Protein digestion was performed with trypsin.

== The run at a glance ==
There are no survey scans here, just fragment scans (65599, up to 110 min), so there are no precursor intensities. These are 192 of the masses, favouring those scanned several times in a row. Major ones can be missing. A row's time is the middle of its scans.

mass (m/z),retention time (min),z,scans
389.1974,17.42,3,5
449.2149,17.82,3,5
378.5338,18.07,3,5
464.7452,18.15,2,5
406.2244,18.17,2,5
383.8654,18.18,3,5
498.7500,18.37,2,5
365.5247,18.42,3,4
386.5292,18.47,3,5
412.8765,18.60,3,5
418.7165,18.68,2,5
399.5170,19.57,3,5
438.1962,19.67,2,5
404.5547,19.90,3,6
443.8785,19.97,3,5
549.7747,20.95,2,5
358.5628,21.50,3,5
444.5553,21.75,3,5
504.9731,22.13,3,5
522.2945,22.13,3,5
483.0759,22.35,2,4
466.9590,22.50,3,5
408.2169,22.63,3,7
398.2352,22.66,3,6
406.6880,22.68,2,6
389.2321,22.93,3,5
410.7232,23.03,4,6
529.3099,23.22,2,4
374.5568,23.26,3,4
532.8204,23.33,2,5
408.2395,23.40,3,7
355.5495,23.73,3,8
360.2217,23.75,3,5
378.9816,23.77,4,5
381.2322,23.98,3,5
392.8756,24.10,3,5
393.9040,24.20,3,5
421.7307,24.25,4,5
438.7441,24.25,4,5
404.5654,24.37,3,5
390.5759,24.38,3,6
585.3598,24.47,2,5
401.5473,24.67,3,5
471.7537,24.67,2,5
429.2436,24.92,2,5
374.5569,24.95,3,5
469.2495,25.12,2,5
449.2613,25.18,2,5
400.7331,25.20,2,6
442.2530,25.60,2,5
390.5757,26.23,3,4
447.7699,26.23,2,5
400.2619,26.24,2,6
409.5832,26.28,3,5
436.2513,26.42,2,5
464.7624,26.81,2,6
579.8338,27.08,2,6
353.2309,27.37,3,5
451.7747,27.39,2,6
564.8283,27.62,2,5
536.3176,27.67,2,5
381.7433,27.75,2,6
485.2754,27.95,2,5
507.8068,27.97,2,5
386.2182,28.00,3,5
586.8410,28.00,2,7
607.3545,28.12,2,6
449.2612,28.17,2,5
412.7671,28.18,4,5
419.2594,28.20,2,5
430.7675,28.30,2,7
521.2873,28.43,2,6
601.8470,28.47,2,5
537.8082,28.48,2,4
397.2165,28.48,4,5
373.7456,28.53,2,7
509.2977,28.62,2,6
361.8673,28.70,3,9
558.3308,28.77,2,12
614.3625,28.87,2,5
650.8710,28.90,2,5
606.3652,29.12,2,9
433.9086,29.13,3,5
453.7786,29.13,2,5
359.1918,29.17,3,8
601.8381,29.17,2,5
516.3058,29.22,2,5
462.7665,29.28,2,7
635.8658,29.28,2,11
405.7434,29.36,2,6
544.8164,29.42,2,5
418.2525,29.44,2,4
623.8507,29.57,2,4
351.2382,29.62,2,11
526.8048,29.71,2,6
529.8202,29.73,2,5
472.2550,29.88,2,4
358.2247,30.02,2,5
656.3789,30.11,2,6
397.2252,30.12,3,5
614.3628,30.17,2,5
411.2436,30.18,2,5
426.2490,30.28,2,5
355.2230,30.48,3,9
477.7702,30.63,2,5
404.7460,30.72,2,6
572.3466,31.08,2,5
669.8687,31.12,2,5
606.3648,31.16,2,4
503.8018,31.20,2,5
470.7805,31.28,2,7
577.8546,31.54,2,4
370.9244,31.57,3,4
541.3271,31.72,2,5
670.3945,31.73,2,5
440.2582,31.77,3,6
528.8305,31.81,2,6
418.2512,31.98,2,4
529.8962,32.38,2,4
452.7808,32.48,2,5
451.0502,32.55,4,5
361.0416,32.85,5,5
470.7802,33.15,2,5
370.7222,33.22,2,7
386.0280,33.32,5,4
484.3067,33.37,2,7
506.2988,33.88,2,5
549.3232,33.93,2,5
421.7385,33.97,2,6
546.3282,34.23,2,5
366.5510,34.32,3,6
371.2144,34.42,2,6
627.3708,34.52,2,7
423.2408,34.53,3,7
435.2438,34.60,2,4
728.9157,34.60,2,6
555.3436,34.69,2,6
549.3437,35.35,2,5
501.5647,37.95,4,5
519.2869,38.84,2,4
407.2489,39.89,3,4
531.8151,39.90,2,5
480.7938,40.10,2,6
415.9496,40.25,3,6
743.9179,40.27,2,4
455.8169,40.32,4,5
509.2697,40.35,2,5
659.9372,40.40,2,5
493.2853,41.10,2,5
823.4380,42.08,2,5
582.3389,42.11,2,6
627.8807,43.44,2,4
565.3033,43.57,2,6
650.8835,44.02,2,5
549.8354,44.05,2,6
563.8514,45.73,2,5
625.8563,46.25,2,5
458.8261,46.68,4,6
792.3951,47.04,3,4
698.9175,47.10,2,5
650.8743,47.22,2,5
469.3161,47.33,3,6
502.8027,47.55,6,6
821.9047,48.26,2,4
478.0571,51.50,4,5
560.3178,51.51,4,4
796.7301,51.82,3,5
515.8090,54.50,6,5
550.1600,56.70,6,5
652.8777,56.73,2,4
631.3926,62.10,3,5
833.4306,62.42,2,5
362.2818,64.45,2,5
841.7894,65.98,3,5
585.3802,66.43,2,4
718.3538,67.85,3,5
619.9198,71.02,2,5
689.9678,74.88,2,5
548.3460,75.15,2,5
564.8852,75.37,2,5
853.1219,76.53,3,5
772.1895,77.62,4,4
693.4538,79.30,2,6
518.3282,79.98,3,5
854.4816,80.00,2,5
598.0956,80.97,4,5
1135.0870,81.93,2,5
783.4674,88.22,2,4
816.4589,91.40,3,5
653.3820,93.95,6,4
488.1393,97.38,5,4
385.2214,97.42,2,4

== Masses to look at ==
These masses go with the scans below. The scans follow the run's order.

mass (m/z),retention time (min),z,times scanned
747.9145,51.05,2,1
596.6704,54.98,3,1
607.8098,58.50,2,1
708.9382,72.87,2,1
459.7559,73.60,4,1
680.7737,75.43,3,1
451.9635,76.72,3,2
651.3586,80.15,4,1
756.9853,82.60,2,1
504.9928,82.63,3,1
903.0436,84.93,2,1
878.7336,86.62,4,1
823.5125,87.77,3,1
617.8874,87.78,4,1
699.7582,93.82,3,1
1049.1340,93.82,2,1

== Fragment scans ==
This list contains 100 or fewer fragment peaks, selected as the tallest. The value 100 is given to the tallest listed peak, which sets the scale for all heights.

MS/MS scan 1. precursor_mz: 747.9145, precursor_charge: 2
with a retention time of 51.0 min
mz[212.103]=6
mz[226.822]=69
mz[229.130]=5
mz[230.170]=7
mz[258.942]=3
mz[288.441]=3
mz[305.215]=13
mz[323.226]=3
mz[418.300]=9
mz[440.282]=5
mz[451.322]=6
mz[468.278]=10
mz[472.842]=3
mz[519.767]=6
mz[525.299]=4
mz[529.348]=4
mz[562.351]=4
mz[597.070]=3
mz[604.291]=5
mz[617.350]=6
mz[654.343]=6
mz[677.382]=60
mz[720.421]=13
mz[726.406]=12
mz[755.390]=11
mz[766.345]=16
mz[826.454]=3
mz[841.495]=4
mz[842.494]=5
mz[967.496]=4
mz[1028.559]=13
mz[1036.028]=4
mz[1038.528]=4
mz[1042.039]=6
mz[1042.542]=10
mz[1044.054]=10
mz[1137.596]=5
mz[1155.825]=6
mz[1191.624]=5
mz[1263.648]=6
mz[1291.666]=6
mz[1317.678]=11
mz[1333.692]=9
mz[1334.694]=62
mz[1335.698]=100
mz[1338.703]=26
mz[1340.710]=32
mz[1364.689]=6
What each peak is: 229.130 is y2-NH3 | 305.215 is cleaved tag | 440.282 is a1 | 468.278 is b1 | 525.299 is b2 | 529.348 is y5 | 654.343 is b3 | 755.390 is b4 | 841.495 is y8
Shortlist: {"[TMTpro]-YGETPNAVIAR": "90%"}

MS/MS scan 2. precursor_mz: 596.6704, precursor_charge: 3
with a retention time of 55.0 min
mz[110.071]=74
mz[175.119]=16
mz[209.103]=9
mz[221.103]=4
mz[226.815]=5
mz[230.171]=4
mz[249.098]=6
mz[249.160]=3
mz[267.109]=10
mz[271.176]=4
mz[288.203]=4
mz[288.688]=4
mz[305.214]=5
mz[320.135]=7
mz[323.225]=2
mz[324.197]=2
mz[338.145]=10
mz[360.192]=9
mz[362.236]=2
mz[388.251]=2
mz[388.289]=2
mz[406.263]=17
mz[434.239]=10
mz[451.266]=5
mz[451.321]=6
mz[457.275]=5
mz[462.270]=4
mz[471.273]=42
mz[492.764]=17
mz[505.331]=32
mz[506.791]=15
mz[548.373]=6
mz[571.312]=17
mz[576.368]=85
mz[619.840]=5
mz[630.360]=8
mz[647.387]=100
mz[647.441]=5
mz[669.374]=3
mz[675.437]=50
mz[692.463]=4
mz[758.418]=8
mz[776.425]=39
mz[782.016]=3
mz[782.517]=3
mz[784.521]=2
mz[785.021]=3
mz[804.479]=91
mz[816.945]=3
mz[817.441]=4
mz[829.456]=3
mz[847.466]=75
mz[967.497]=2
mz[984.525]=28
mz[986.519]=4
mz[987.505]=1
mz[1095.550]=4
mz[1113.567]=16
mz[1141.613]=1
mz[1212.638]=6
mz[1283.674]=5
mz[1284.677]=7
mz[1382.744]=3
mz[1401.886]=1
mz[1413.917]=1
What each peak is: 110.071 is H immonium | 175.119 is y1 | 209.103 is internal-HA | 249.098 is internal-EH-H2O | 267.109 is internal-EH | 271.176 is y2-NH3 | 288.203 is y2 | 305.214 is cleaved tag | 320.135 is internal-EHA-H2O | 324.197 is y5++ | 338.145 is internal-EHA | 360.192 is internal-PVY | 406.263 is b1 | 434.239 is y3-NH3 | 451.266 is y3 | 462.270 is b6-H2O++ | 471.273 is b6++ | 492.764 is y8++ | 505.331 is b2 | 506.791 is b7++ | 548.373 is a3 | 571.312 is b8++ | 576.368 is b3 | 619.840 is b9++ | 630.360 is y5-NH3 | 647.387 is y5 | 647.441 is a4 | 669.374 is b10++ | 675.437 is b4 | 758.418 is y6-H2O | 776.425 is y6 | 804.479 is b5 | 829.456 is y7-H2O | 847.466 is y7 | 967.497 is y8-NH3 | 984.525 is y8 | 1095.550 is y9-H2O | 1113.567 is y9 | 1141.613 is b8 | 1212.638 is y10 | 1283.674 is y11 | 1284.677 is y11 isotope | 1382.744 is y12
Shortlist: {"[TMTpro]-TVAVEHAEPVYLR": "99%"}

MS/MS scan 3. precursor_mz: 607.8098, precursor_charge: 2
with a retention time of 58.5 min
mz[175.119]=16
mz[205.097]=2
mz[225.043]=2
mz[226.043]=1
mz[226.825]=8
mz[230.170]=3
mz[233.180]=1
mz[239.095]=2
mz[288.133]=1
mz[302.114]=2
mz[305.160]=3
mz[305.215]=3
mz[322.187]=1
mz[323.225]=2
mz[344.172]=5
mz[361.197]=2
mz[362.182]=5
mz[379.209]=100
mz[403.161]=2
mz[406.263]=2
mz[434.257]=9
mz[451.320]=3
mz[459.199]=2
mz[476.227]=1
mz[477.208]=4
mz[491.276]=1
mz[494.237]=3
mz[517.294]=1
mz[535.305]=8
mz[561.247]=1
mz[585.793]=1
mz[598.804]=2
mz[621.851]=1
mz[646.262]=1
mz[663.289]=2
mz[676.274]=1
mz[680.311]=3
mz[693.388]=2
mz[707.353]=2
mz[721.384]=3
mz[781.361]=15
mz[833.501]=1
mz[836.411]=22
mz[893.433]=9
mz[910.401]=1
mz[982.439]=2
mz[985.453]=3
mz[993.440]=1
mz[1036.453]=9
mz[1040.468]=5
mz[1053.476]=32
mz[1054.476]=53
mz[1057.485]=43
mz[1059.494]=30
What each peak is: 175.119 is y1 | 205.097 is internal-GF | 288.133 is internal-TW | 302.114 is internal-WD | 305.160 is y2-NH3 | 305.215 is cleaved tag | 322.187 is y2 | 361.197 is y3-H2O | 362.182 is y3-NH3 | 379.209 is y3 | 403.161 is internal-TWD | 406.263 is a1 | 434.257 is b1 | 476.227 is y4-H2O | 477.208 is y4-NH3 | 494.237 is y4 | 517.294 is b2-H2O | 535.305 is b2 | 598.804 is prec-H2O++ | 663.289 is y5-NH3 | 680.311 is y5 | 693.388 is a3 | 721.384 is b3 | 781.361 is y6 | 836.411 is b4 | 893.433 is b5
Shortlist: {"[TMTpro]-ETWDGFR": "99%"}

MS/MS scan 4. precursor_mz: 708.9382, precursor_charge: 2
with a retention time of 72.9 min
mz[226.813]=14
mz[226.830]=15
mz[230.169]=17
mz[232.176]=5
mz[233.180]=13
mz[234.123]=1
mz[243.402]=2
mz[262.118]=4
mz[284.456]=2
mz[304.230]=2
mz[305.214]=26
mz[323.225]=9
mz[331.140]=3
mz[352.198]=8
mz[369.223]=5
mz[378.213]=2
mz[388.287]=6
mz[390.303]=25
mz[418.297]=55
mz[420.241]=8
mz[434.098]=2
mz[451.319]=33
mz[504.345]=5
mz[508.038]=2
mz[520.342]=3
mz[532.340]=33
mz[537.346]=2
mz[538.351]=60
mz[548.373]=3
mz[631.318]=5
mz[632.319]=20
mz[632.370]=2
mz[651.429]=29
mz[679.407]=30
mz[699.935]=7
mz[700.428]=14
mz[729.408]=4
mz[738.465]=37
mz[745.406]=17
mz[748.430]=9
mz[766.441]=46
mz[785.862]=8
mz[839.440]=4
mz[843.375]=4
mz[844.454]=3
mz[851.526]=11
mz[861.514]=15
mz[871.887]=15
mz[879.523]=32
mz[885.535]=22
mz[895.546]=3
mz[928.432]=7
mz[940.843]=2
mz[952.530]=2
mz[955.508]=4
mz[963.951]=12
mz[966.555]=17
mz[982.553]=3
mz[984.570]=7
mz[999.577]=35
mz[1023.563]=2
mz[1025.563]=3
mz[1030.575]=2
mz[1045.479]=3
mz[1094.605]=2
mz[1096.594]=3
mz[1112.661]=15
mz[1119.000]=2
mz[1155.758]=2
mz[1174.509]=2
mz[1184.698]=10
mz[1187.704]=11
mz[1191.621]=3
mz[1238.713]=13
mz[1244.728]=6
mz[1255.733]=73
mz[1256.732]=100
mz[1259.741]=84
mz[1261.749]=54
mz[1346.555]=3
What each peak is: 234.123 is internal-NF-CO | 262.118 is internal-NF | 305.214 is cleaved tag | 390.303 is a1 | 418.297 is b1 | 451.319 is y1 | 504.345 is a2 | 520.342 is y2-H2O | 532.340 is b2 | 538.351 is y2 | 651.429 is y3 | 679.407 is b3 | 699.935 is prec-H2O++ | 700.428 is prec-NH3++ | 738.465 is y4 | 748.430 is b4-H2O | 766.441 is b4 | 851.526 is a5 | 861.514 is b5-H2O | 879.523 is b5 | 885.535 is y5 | 966.555 is b6 | 982.553 is y6-NH3 | 999.577 is y6
Shortlist: {"[TMTpro]-LNFSISK[TMTpro]": "99%"}

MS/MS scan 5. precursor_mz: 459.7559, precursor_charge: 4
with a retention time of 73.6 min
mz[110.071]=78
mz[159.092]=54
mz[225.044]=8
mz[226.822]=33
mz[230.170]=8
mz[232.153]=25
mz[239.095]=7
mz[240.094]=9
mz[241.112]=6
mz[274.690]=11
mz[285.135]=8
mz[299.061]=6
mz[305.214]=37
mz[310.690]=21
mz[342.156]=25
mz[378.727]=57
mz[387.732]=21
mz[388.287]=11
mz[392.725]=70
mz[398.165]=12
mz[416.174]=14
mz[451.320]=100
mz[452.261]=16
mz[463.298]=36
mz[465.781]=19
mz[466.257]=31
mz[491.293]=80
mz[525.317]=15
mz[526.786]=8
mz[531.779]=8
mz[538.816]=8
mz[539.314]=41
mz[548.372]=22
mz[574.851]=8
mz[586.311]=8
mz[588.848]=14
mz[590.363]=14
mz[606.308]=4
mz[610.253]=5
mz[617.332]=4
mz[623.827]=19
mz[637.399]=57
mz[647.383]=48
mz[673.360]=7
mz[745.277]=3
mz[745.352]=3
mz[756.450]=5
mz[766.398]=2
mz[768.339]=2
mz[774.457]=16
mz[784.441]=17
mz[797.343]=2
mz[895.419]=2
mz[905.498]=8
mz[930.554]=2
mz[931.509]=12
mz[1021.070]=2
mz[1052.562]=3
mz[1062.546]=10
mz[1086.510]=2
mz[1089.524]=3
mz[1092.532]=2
What each peak is: 110.071 is H immonium | 159.092 is W immonium | 285.135 is internal-HF | 305.214 is cleaved tag | 310.690 is y2-NH3++ | 342.156 is internal-GHF | 387.732 is y3++ | 392.725 is b4++ | 416.174 is internal-HFM | 451.320 is y1 | 463.298 is a1 | 466.257 is b5++ | 491.293 is b1 | 526.786 is y5++ | 531.779 is b6++ | 590.363 is b2 | 623.827 is y7++ | 637.399 is y2 | 647.383 is b3 | 673.360 is y8++ | 756.450 is y3-H2O | 774.457 is y3 | 784.441 is b4 | 905.498 is y4 | 931.509 is b5 | 1052.562 is y5 | 1062.546 is b6
Shortlist: {"[TMTpro]-WVGHFMHWK[TMTpro]": "99%"}

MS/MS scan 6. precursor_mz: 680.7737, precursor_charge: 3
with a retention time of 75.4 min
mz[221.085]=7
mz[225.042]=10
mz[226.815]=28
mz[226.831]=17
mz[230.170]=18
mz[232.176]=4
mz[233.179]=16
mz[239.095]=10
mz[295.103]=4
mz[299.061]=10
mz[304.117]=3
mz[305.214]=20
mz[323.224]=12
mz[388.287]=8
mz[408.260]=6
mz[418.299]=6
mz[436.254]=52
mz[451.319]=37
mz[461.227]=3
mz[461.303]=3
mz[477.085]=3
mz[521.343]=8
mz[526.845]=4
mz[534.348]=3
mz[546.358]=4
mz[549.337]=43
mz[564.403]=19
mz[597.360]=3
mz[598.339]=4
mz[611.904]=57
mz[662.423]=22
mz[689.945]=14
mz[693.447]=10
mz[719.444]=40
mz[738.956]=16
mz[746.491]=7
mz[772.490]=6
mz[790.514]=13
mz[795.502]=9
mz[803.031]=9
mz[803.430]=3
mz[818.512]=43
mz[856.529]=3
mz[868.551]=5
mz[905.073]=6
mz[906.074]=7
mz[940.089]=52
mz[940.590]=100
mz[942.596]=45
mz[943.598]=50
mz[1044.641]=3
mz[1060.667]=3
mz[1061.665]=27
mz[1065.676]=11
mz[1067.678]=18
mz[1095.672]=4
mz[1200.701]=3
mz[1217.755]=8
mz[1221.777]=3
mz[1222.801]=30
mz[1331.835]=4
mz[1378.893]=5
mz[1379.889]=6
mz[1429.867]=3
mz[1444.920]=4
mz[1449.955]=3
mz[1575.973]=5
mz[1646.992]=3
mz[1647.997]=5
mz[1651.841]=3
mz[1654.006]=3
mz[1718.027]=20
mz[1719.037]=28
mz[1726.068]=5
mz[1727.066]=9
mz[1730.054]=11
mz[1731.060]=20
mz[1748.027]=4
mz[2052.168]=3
What each peak is: 305.214 is cleaved tag | 408.260 is a1 | 436.254 is b1 | 451.319 is y1 | 521.343 is a2 | 549.337 is b2 | 564.403 is y2 | 611.904 is y5++ | 662.423 is b3 | 689.945 is y7++ | 693.447 is y3 | 719.444 is b4 | 738.956 is b8++ | 746.491 is y8++ | 772.490 is internal-PK[TMTpro]EI | 790.514 is a5 | 795.502 is b9++ | 803.031 is y9++ | 818.512 is b5 | 1222.801 is y5 | 1378.893 is y7 | 1379.889 is y7 isotope
Shortlist: {"[TMTpro]-MIIGVPK[TMTpro]EIK[TMTpro]": "99%"}

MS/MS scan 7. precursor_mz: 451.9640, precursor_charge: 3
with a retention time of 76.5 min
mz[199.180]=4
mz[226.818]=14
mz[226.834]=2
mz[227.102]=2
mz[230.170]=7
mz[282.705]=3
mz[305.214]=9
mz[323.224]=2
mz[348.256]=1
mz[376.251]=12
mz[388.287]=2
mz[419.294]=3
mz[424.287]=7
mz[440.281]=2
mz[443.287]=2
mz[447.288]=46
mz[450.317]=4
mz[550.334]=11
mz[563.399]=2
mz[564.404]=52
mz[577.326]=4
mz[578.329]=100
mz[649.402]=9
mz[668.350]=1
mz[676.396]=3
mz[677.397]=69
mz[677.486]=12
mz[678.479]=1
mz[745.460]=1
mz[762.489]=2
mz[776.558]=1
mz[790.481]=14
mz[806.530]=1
What each peak is: 282.705 is y2++ | 305.214 is cleaved tag | 348.256 is a1 | 376.251 is b1 | 419.294 is a2 | 447.288 is b2 | 550.334 is a3 | 564.404 is y2 | 578.329 is b3 | 649.402 is a4 | 677.397 is b4 | 677.486 is y3 | 762.489 is a5 | 776.558 is y4 | 790.481 is b5
Shortlist: {"[TMTpro]-AAMVLLK[TMTpro]": "85%"}

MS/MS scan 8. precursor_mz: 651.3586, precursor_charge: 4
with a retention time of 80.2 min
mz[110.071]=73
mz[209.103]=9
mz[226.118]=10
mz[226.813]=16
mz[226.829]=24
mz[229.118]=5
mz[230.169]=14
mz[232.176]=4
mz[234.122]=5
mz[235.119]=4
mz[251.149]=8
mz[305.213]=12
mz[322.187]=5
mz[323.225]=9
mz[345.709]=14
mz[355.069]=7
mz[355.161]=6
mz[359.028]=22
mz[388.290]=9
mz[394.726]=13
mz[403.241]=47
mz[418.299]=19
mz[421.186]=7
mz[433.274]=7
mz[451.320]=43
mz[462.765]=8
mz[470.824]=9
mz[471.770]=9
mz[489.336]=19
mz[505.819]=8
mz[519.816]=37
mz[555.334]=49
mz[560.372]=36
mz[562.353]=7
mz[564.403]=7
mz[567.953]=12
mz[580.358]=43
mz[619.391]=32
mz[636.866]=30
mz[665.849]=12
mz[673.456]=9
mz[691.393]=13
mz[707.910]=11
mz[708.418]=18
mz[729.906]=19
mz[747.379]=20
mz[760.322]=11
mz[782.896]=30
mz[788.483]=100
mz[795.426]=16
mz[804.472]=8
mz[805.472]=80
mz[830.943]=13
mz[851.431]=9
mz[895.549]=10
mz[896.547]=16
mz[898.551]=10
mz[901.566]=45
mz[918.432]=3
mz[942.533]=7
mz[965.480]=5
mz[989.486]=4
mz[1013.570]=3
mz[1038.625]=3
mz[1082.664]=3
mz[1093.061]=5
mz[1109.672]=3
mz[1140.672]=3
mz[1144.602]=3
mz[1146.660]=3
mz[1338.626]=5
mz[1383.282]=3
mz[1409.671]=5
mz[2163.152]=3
What each peak is: 110.071 is H immonium | 209.103 is internal-HA | 226.118 is internal-PQ | 229.118 is internal-LD | 235.119 is internal-HP | 251.149 is internal-LH | 305.213 is cleaved tag | 322.187 is internal-LHA | 345.709 is y3-H2O++ | 355.161 is internal-PQE | 394.726 is y4-NH3++ | 403.241 is y4++ | 418.299 is b1 | 421.186 is internal-AYW | 451.320 is y1 | 462.765 is y5-H2O++ | 471.770 is y5++ | 489.336 is b2 | 519.816 is b7++ | 555.334 is b8++ | 560.372 is b3 | 562.353 is y2-H2O | 567.953 is y11+++ | 580.358 is y2 | 636.866 is b9++ | 665.849 is y8++ | 673.456 is b4 | 691.393 is y3-NH3 | 708.418 is y3 | 729.906 is b10++ | 747.379 is y9++ | 782.896 is y10++ | 788.483 is b5 | 795.426 is b11++ | 805.472 is y4 | 830.943 is b12++ | 851.431 is y11++ | 901.566 is b6 | 942.533 is y5 | 965.480 is y13++ | 1013.570 is y6 | 1038.625 is b7 | 1093.061 is y16++ | 1109.672 is b8 | 1144.602 is y7
Shortlist: {"[TMTpro]-LAALDLHAYWMAHPQEK[TMTpro]": "99%"}

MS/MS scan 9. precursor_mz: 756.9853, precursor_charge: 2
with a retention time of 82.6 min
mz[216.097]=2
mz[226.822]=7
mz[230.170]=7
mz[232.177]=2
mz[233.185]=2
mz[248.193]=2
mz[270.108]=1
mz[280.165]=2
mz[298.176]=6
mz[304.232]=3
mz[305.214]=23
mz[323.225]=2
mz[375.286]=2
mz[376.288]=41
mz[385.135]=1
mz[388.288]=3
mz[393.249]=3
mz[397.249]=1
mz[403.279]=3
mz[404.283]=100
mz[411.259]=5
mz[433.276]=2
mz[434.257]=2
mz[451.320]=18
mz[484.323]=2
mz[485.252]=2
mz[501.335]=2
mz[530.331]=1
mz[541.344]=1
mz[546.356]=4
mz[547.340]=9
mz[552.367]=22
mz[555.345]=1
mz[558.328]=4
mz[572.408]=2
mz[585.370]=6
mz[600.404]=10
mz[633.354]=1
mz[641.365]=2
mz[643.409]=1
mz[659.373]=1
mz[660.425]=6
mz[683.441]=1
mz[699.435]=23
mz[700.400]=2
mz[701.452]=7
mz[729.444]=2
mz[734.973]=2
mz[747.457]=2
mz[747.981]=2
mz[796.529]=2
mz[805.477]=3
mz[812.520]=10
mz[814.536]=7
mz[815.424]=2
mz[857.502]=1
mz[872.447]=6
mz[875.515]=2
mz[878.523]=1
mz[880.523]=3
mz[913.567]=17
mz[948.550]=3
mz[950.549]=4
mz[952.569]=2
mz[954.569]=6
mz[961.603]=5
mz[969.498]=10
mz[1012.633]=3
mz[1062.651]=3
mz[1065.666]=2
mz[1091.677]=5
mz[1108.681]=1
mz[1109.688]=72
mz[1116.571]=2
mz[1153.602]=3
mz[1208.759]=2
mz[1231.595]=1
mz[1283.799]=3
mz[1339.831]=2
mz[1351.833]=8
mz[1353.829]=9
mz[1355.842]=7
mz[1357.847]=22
What each peak is: 280.165 is internal-PVT-H2O | 298.176 is internal-PVT | 305.214 is cleaved tag | 376.288 is a1 | 404.283 is b1 | 411.259 is internal-PVTL | 451.320 is y1 | 501.335 is b2 | 552.367 is y2 | 555.345 is y7++ | 558.328 is internal-PVTLF | 572.408 is a3 | 600.404 is b3 | 659.373 is internal-PVTLFT | 683.441 is b4-H2O | 699.435 is y3 | 701.452 is b4 | 747.981 is prec-H2O++ | 796.529 is b5-H2O | 812.520 is y4 | 814.536 is b5 | 913.567 is y5 | 961.603 is b6 | 1012.633 is y6 | 1062.651 is b7 | 1091.677 is y7-H2O | 1109.688 is y7
Shortlist: {"[TMTpro]-VPVTLFTK[TMTpro]": "99%"}
Further peaks fit a co-eluting peptide: [TMTpro]-ELLSQYDFPGDDTPIVR/3 at m/z 757.06, with 484.323 is y4 | 547.340 is b2 | 585.370 is y5 | 660.425 is b3 | 700.400 is y6 | 747.457 is b4 | 815.424 is y7 | 872.447 is y8 | 875.515 is b5 | 969.498 is y9 | 1116.571 is y10 | 1153.602 is b7 | 1231.595 is y11

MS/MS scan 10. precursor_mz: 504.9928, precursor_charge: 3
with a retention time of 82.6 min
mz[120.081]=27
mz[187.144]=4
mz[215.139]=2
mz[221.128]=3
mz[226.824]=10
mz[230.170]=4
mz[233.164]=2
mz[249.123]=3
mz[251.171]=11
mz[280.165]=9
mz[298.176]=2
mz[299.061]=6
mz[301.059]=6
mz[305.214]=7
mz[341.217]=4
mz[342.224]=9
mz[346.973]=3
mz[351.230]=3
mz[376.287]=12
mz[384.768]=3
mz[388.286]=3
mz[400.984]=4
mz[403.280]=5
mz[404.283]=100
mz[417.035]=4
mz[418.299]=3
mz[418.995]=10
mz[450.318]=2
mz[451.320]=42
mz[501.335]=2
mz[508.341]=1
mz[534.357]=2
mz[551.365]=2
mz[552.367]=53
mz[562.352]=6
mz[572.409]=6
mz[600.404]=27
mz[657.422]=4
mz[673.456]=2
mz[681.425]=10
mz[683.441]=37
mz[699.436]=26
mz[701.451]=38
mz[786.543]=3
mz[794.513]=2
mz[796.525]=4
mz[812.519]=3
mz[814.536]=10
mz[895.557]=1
Same neutral mass as scan 9, in a different charge state and at about the same time. The peaks in common include scan 9's b2, b3, b4, b5, y1, y2, y3 and y4.
What each peak is: 120.081 is F immonium | 187.144 is internal-TL-CO | 215.139 is internal-TL | 221.128 is internal-FT-CO | 249.123 is internal-FT | 280.165 is internal-PVT-H2O | 298.176 is internal-PVT | 305.214 is cleaved tag | 341.217 is y3-H2O++ | 376.287 is a1 | 404.283 is b1 | 451.320 is y1 | 501.335 is b2 | 534.357 is y2-H2O | 552.367 is y2 | 572.409 is a3 | 600.404 is b3 | 673.456 is a4 | 681.425 is y3-H2O | 683.441 is b4-H2O | 699.436 is y3 | 701.451 is b4 | 786.543 is a5 | 794.513 is y4-H2O | 796.525 is b5-H2O | 812.519 is y4 | 814.536 is b5 | 895.557 is y5-H2O
Shortlist: {"[TMTpro]-VPVTLFTK[TMTpro]": "99%"}

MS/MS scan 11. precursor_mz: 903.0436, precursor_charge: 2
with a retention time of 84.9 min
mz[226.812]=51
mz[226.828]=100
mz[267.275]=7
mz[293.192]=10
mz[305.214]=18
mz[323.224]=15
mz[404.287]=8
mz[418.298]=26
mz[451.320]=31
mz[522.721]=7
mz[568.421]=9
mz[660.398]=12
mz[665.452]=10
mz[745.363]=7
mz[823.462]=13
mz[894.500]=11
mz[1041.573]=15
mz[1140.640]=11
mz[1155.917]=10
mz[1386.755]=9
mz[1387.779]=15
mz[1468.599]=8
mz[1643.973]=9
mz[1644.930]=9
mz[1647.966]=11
What each peak is: 305.214 is cleaved tag | 451.320 is y1 | 660.398 is b4 | 665.452 is y3 | 823.462 is b5 | 894.500 is b6 | 1041.573 is b7 | 1140.640 is b8
Shortlist: {"[TMTpro]-GQGIYAFVTLK[TMTpro]": "99%"}

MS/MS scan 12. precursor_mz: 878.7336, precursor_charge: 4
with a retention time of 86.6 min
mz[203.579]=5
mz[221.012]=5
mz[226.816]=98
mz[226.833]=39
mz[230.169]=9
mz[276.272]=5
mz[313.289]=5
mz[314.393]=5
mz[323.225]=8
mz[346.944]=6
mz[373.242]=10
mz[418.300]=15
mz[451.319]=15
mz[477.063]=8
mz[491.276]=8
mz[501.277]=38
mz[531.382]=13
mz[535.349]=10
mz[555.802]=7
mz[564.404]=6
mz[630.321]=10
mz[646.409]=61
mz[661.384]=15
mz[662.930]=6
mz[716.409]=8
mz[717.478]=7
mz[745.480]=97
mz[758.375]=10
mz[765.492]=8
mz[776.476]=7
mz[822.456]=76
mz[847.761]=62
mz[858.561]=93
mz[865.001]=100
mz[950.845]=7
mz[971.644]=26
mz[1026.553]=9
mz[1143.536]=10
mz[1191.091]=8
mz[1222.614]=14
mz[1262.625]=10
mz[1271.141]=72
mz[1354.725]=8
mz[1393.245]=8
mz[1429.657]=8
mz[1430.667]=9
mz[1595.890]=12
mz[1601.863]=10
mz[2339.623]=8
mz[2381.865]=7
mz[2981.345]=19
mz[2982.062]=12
What each peak is: 418.300 is b1 | 501.277 is y5 | 531.382 is b2 | 630.321 is y6 | 646.409 is b3 | 717.478 is a4 | 745.480 is b4 | 758.375 is y7 | 847.761 is y20+++ | 858.561 is b5 | 971.644 is b6 | 1143.536 is y10 | 1222.614 is y19++ | 1262.625 is y20-NH3++ | 1271.141 is y20++ | 1429.657 is y13 | 1430.667 is y13 isotope
Shortlist: {"[TMTpro]-ILDVLIPPAK[TMTpro]NNWGQTEQQQEPSAAR": "90%"}

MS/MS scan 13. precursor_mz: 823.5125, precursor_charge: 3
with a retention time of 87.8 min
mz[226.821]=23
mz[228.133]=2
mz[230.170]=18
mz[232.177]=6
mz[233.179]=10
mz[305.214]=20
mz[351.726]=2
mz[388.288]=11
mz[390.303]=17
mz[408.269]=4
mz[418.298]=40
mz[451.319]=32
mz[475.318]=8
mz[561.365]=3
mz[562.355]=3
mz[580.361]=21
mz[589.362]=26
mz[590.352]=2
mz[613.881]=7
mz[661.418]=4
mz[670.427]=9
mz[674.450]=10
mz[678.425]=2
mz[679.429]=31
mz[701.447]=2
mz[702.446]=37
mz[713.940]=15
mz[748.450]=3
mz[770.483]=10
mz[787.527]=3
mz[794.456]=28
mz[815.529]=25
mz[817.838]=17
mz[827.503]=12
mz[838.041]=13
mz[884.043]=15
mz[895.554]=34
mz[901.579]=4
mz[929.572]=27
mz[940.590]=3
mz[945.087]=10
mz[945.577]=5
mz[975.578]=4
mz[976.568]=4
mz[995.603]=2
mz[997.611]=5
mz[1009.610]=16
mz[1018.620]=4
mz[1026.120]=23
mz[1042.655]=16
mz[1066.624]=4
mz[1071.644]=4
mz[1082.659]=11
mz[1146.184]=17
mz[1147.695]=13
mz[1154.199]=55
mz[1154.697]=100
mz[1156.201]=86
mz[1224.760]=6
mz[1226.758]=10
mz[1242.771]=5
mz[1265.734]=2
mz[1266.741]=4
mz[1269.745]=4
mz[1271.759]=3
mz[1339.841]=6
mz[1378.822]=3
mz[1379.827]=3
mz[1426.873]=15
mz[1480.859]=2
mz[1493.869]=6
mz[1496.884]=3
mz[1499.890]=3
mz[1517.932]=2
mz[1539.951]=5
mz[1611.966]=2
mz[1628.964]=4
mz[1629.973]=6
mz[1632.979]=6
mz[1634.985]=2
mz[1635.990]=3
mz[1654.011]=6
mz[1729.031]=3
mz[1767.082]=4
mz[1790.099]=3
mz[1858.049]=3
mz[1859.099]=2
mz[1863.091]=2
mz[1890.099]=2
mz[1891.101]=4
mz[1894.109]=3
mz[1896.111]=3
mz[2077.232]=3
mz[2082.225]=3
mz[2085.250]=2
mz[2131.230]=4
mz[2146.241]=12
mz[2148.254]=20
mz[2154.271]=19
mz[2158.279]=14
What each peak is: 228.133 is internal-NL | 305.214 is cleaved tag | 390.303 is a1 | 418.298 is b1 | 451.319 is y1 | 475.318 is b2 | 561.365 is a3 | 562.355 is y2-H2O | 580.361 is y2 | 589.362 is b3 | 613.881 is y5++ | 661.418 is y3-H2O | 670.427 is y6++ | 674.450 is a4 | 679.429 is y3 | 702.446 is b4 | 713.940 is y7++ | 748.450 is internal-SLK[TMTpro]D | 770.483 is y8++ | 794.456 is y4 | 815.529 is b5 | 817.838 is prec-NH3+++ | 827.503 is y9++ | 838.041 is b10++ | 884.043 is y10++ | 895.554 is b11++ | 901.579 is a6 | 929.572 is b6 | 940.590 is y11++ | 945.087 is b12++ | 997.611 is y12++ | 1009.610 is b13++ | 1026.120 is y13++ | 1042.655 is b7 | 1224.760 is b9-H2O | 1226.758 is y5 | 1242.771 is b9 | 1339.841 is y6 | 1426.873 is y7 | 1539.951 is y8 | 1635.990 is y9-H2O | 1654.011 is y9 | 1767.082 is y10 | 1790.099 is b11
Shortlist: {"[TMTpro]-IGNLLNLSLK[TMTpro]DVEK[TMTpro]": "99%"}

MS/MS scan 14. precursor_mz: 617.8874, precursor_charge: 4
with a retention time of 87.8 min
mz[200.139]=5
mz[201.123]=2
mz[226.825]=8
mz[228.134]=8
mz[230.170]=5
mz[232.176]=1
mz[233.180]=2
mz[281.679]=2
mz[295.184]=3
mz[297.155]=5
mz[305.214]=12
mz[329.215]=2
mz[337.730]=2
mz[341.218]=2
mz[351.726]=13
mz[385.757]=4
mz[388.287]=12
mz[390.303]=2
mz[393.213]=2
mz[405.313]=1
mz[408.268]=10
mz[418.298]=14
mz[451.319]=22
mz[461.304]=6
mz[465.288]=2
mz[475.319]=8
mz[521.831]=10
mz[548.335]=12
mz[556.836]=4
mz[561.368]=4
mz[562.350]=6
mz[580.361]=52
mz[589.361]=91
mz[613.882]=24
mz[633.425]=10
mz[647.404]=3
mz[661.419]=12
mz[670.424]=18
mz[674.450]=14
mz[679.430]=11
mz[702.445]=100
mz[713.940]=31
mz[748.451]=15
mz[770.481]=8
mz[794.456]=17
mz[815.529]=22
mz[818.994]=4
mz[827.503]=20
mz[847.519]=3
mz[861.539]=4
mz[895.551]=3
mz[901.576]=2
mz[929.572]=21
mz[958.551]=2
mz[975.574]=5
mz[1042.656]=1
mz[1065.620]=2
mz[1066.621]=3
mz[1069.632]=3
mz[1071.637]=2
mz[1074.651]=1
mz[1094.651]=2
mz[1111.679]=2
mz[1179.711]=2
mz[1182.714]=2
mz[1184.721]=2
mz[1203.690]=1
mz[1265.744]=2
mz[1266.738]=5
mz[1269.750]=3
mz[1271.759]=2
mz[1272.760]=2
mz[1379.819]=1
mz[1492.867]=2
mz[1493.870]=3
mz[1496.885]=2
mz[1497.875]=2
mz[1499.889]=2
Same neutral mass as scan 13, in a different charge state and at about the same time. Shared peaks include scan 13's y2, y3, y4, y5++, y6++, y7++, y8++ and y9++.
What each peak is: 200.139 is internal-NL-CO | 201.123 is internal-LS | 228.134 is internal-NL | 281.679 is y2-H2O++ | 305.214 is cleaved tag | 341.218 is internal-NLL | 390.303 is a1 | 418.298 is b1 | 451.319 is y1 | 475.319 is b2 | 548.335 is internal-K[TMTpro]D | 561.368 is a3 | 562.350 is y2-H2O | 580.361 is y2 | 589.361 is b3 | 613.882 is y5++ | 633.425 is internal-SLK[TMTpro] | 647.404 is internal-K[TMTpro]DV | 661.419 is y3-H2O | 670.424 is y6++ | 674.450 is a4 | 679.430 is y3 | 702.445 is b4 | 713.940 is y7++ | 748.451 is internal-SLK[TMTpro]D | 770.481 is y8++ | 794.456 is y4 | 815.529 is b5 | 818.994 is y9-NH3++ | 827.503 is y9++ | 895.551 is b11++ | 901.576 is a6 | 929.572 is b6 | 1042.656 is b7 | 1111.679 is b8-H2O
Shortlist: {"[TMTpro]-IGNLLNLSLK[TMTpro]DVEK[TMTpro]": "99%"}

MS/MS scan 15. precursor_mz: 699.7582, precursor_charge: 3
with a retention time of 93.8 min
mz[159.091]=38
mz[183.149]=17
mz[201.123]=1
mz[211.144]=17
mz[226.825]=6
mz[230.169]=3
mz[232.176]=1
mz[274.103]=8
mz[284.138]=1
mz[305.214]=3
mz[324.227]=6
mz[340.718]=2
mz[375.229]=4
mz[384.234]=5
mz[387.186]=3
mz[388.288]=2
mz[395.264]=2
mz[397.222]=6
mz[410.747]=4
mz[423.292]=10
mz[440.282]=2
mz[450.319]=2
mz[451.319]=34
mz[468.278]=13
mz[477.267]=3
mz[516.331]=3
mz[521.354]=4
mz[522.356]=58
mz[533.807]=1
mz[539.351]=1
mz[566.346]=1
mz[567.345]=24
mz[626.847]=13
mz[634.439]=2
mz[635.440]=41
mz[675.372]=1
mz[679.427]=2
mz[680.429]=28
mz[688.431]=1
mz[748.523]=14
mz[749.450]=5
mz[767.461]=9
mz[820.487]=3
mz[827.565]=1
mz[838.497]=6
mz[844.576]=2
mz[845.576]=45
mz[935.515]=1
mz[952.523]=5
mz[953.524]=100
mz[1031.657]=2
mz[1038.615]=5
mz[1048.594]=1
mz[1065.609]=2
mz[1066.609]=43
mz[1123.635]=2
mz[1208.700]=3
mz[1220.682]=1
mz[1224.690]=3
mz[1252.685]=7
What each peak is: 159.091 is W immonium | 183.149 is internal-PL-CO | 201.123 is internal-LS | 211.144 is internal-PL | 274.103 is internal-SAD | 284.138 is internal-WP | 305.214 is cleaved tag | 324.227 is internal-PLL | 387.186 is internal-LSAD | 395.264 is internal-PLLA | 397.222 is internal-IWP | 423.292 is y5++ | 440.282 is a1 | 451.319 is y1 | 468.278 is b1 | 516.331 is y6++ | 522.356 is y2 | 539.351 is a2 | 567.345 is b2 | 635.440 is y3 | 680.429 is b3 | 748.523 is y4 | 749.450 is b4-H2O | 767.461 is b4 | 820.487 is b5-H2O | 838.497 is b5 | 845.576 is y5 | 935.515 is b6-H2O | 953.524 is b6 | 1031.657 is y6 | 1038.615 is a7 | 1048.594 is b7-H2O | 1066.609 is b7 | 1224.690 is a8 | 1252.685 is b8
Shortlist: {"[TMTpro]-YVLSADIWPLLAK[TMTpro]": "99%"}

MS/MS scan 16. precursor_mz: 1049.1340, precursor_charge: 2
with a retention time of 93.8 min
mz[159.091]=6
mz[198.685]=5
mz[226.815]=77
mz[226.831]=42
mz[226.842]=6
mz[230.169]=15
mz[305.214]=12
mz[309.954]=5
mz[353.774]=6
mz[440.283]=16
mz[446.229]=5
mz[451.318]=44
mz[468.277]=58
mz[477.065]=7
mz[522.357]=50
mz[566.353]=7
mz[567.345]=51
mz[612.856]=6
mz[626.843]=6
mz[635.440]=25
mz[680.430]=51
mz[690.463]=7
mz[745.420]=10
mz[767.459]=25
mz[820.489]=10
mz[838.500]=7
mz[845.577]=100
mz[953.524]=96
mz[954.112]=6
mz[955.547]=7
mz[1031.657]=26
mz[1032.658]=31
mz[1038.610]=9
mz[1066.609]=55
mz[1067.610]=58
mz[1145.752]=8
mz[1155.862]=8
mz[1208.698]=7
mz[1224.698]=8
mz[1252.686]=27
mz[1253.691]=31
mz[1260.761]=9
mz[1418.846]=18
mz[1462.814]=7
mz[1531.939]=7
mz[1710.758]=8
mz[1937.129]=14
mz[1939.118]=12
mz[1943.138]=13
The same neutral mass as scan 15, at another charge and at about the same time. The peaks in common include scan 15's b6, b7, b8, y1, y2, y3, y5 and y6.
What each peak is: 159.091 is W immonium | 305.214 is cleaved tag | 440.283 is a1 | 451.318 is y1 | 468.277 is b1 | 522.357 is y2 | 567.345 is b2 | 635.440 is y3 | 680.430 is b3 | 767.459 is b4 | 820.489 is b5-H2O | 838.500 is b5 | 845.577 is y5 | 953.524 is b6 | 1031.657 is y6 | 1032.658 is y6 isotope | 1038.610 is a7 | 1066.609 is b7 | 1067.610 is b7 isotope | 1224.698 is a8 | 1252.686 is b8 | 1253.691 is b8 isotope | 1462.814 is b10
Shortlist: {"[TMTpro]-YVLSADIWPLLAK[TMTpro]": "99%"}

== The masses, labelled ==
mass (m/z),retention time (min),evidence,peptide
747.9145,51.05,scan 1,[TMTpro]-YGETPNAVIAR
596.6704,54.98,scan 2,[TMTpro]-TVAVEHAEPVYLR
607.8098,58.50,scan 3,[TMTpro]-ETWDGFR
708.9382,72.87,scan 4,[TMTpro]-LNFSISK[TMTpro]
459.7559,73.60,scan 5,[TMTpro]-WVGHFMHWK[TMTpro]
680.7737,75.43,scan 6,[TMTpro]-MIIGVPK[TMTpro]EIK[TMTpro]
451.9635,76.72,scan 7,[TMTpro]-AAMVLLK[TMTpro]
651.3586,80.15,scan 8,[TMTpro]-LAALDLHAYWMAHPQEK[TMTpro]
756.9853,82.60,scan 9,[TMTpro]-VPVTLFTK[TMTpro]
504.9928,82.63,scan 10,[TMTpro]-VPVTLFTK[TMTpro]
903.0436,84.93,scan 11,[TMTpro]-GQGIYAFVTLK[TMTpro]
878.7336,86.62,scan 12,[TMTpro]-ILDVLIPPAK[TMTpro]NNWGQTEQQQEPSAAR
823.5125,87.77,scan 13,[TMTpro]-IGNLLNLSLK[TMTpro]DVEK[TMTpro]
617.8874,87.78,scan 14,[TMTpro]-IGNLLNLSLK[TMTpro]DVEK[TMTpro]
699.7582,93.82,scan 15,[TMTpro]-YVLSADIWPLLAK[TMTpro]
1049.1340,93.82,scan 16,[TMTpro]-YVLSADIWPLLAK[TMTpro]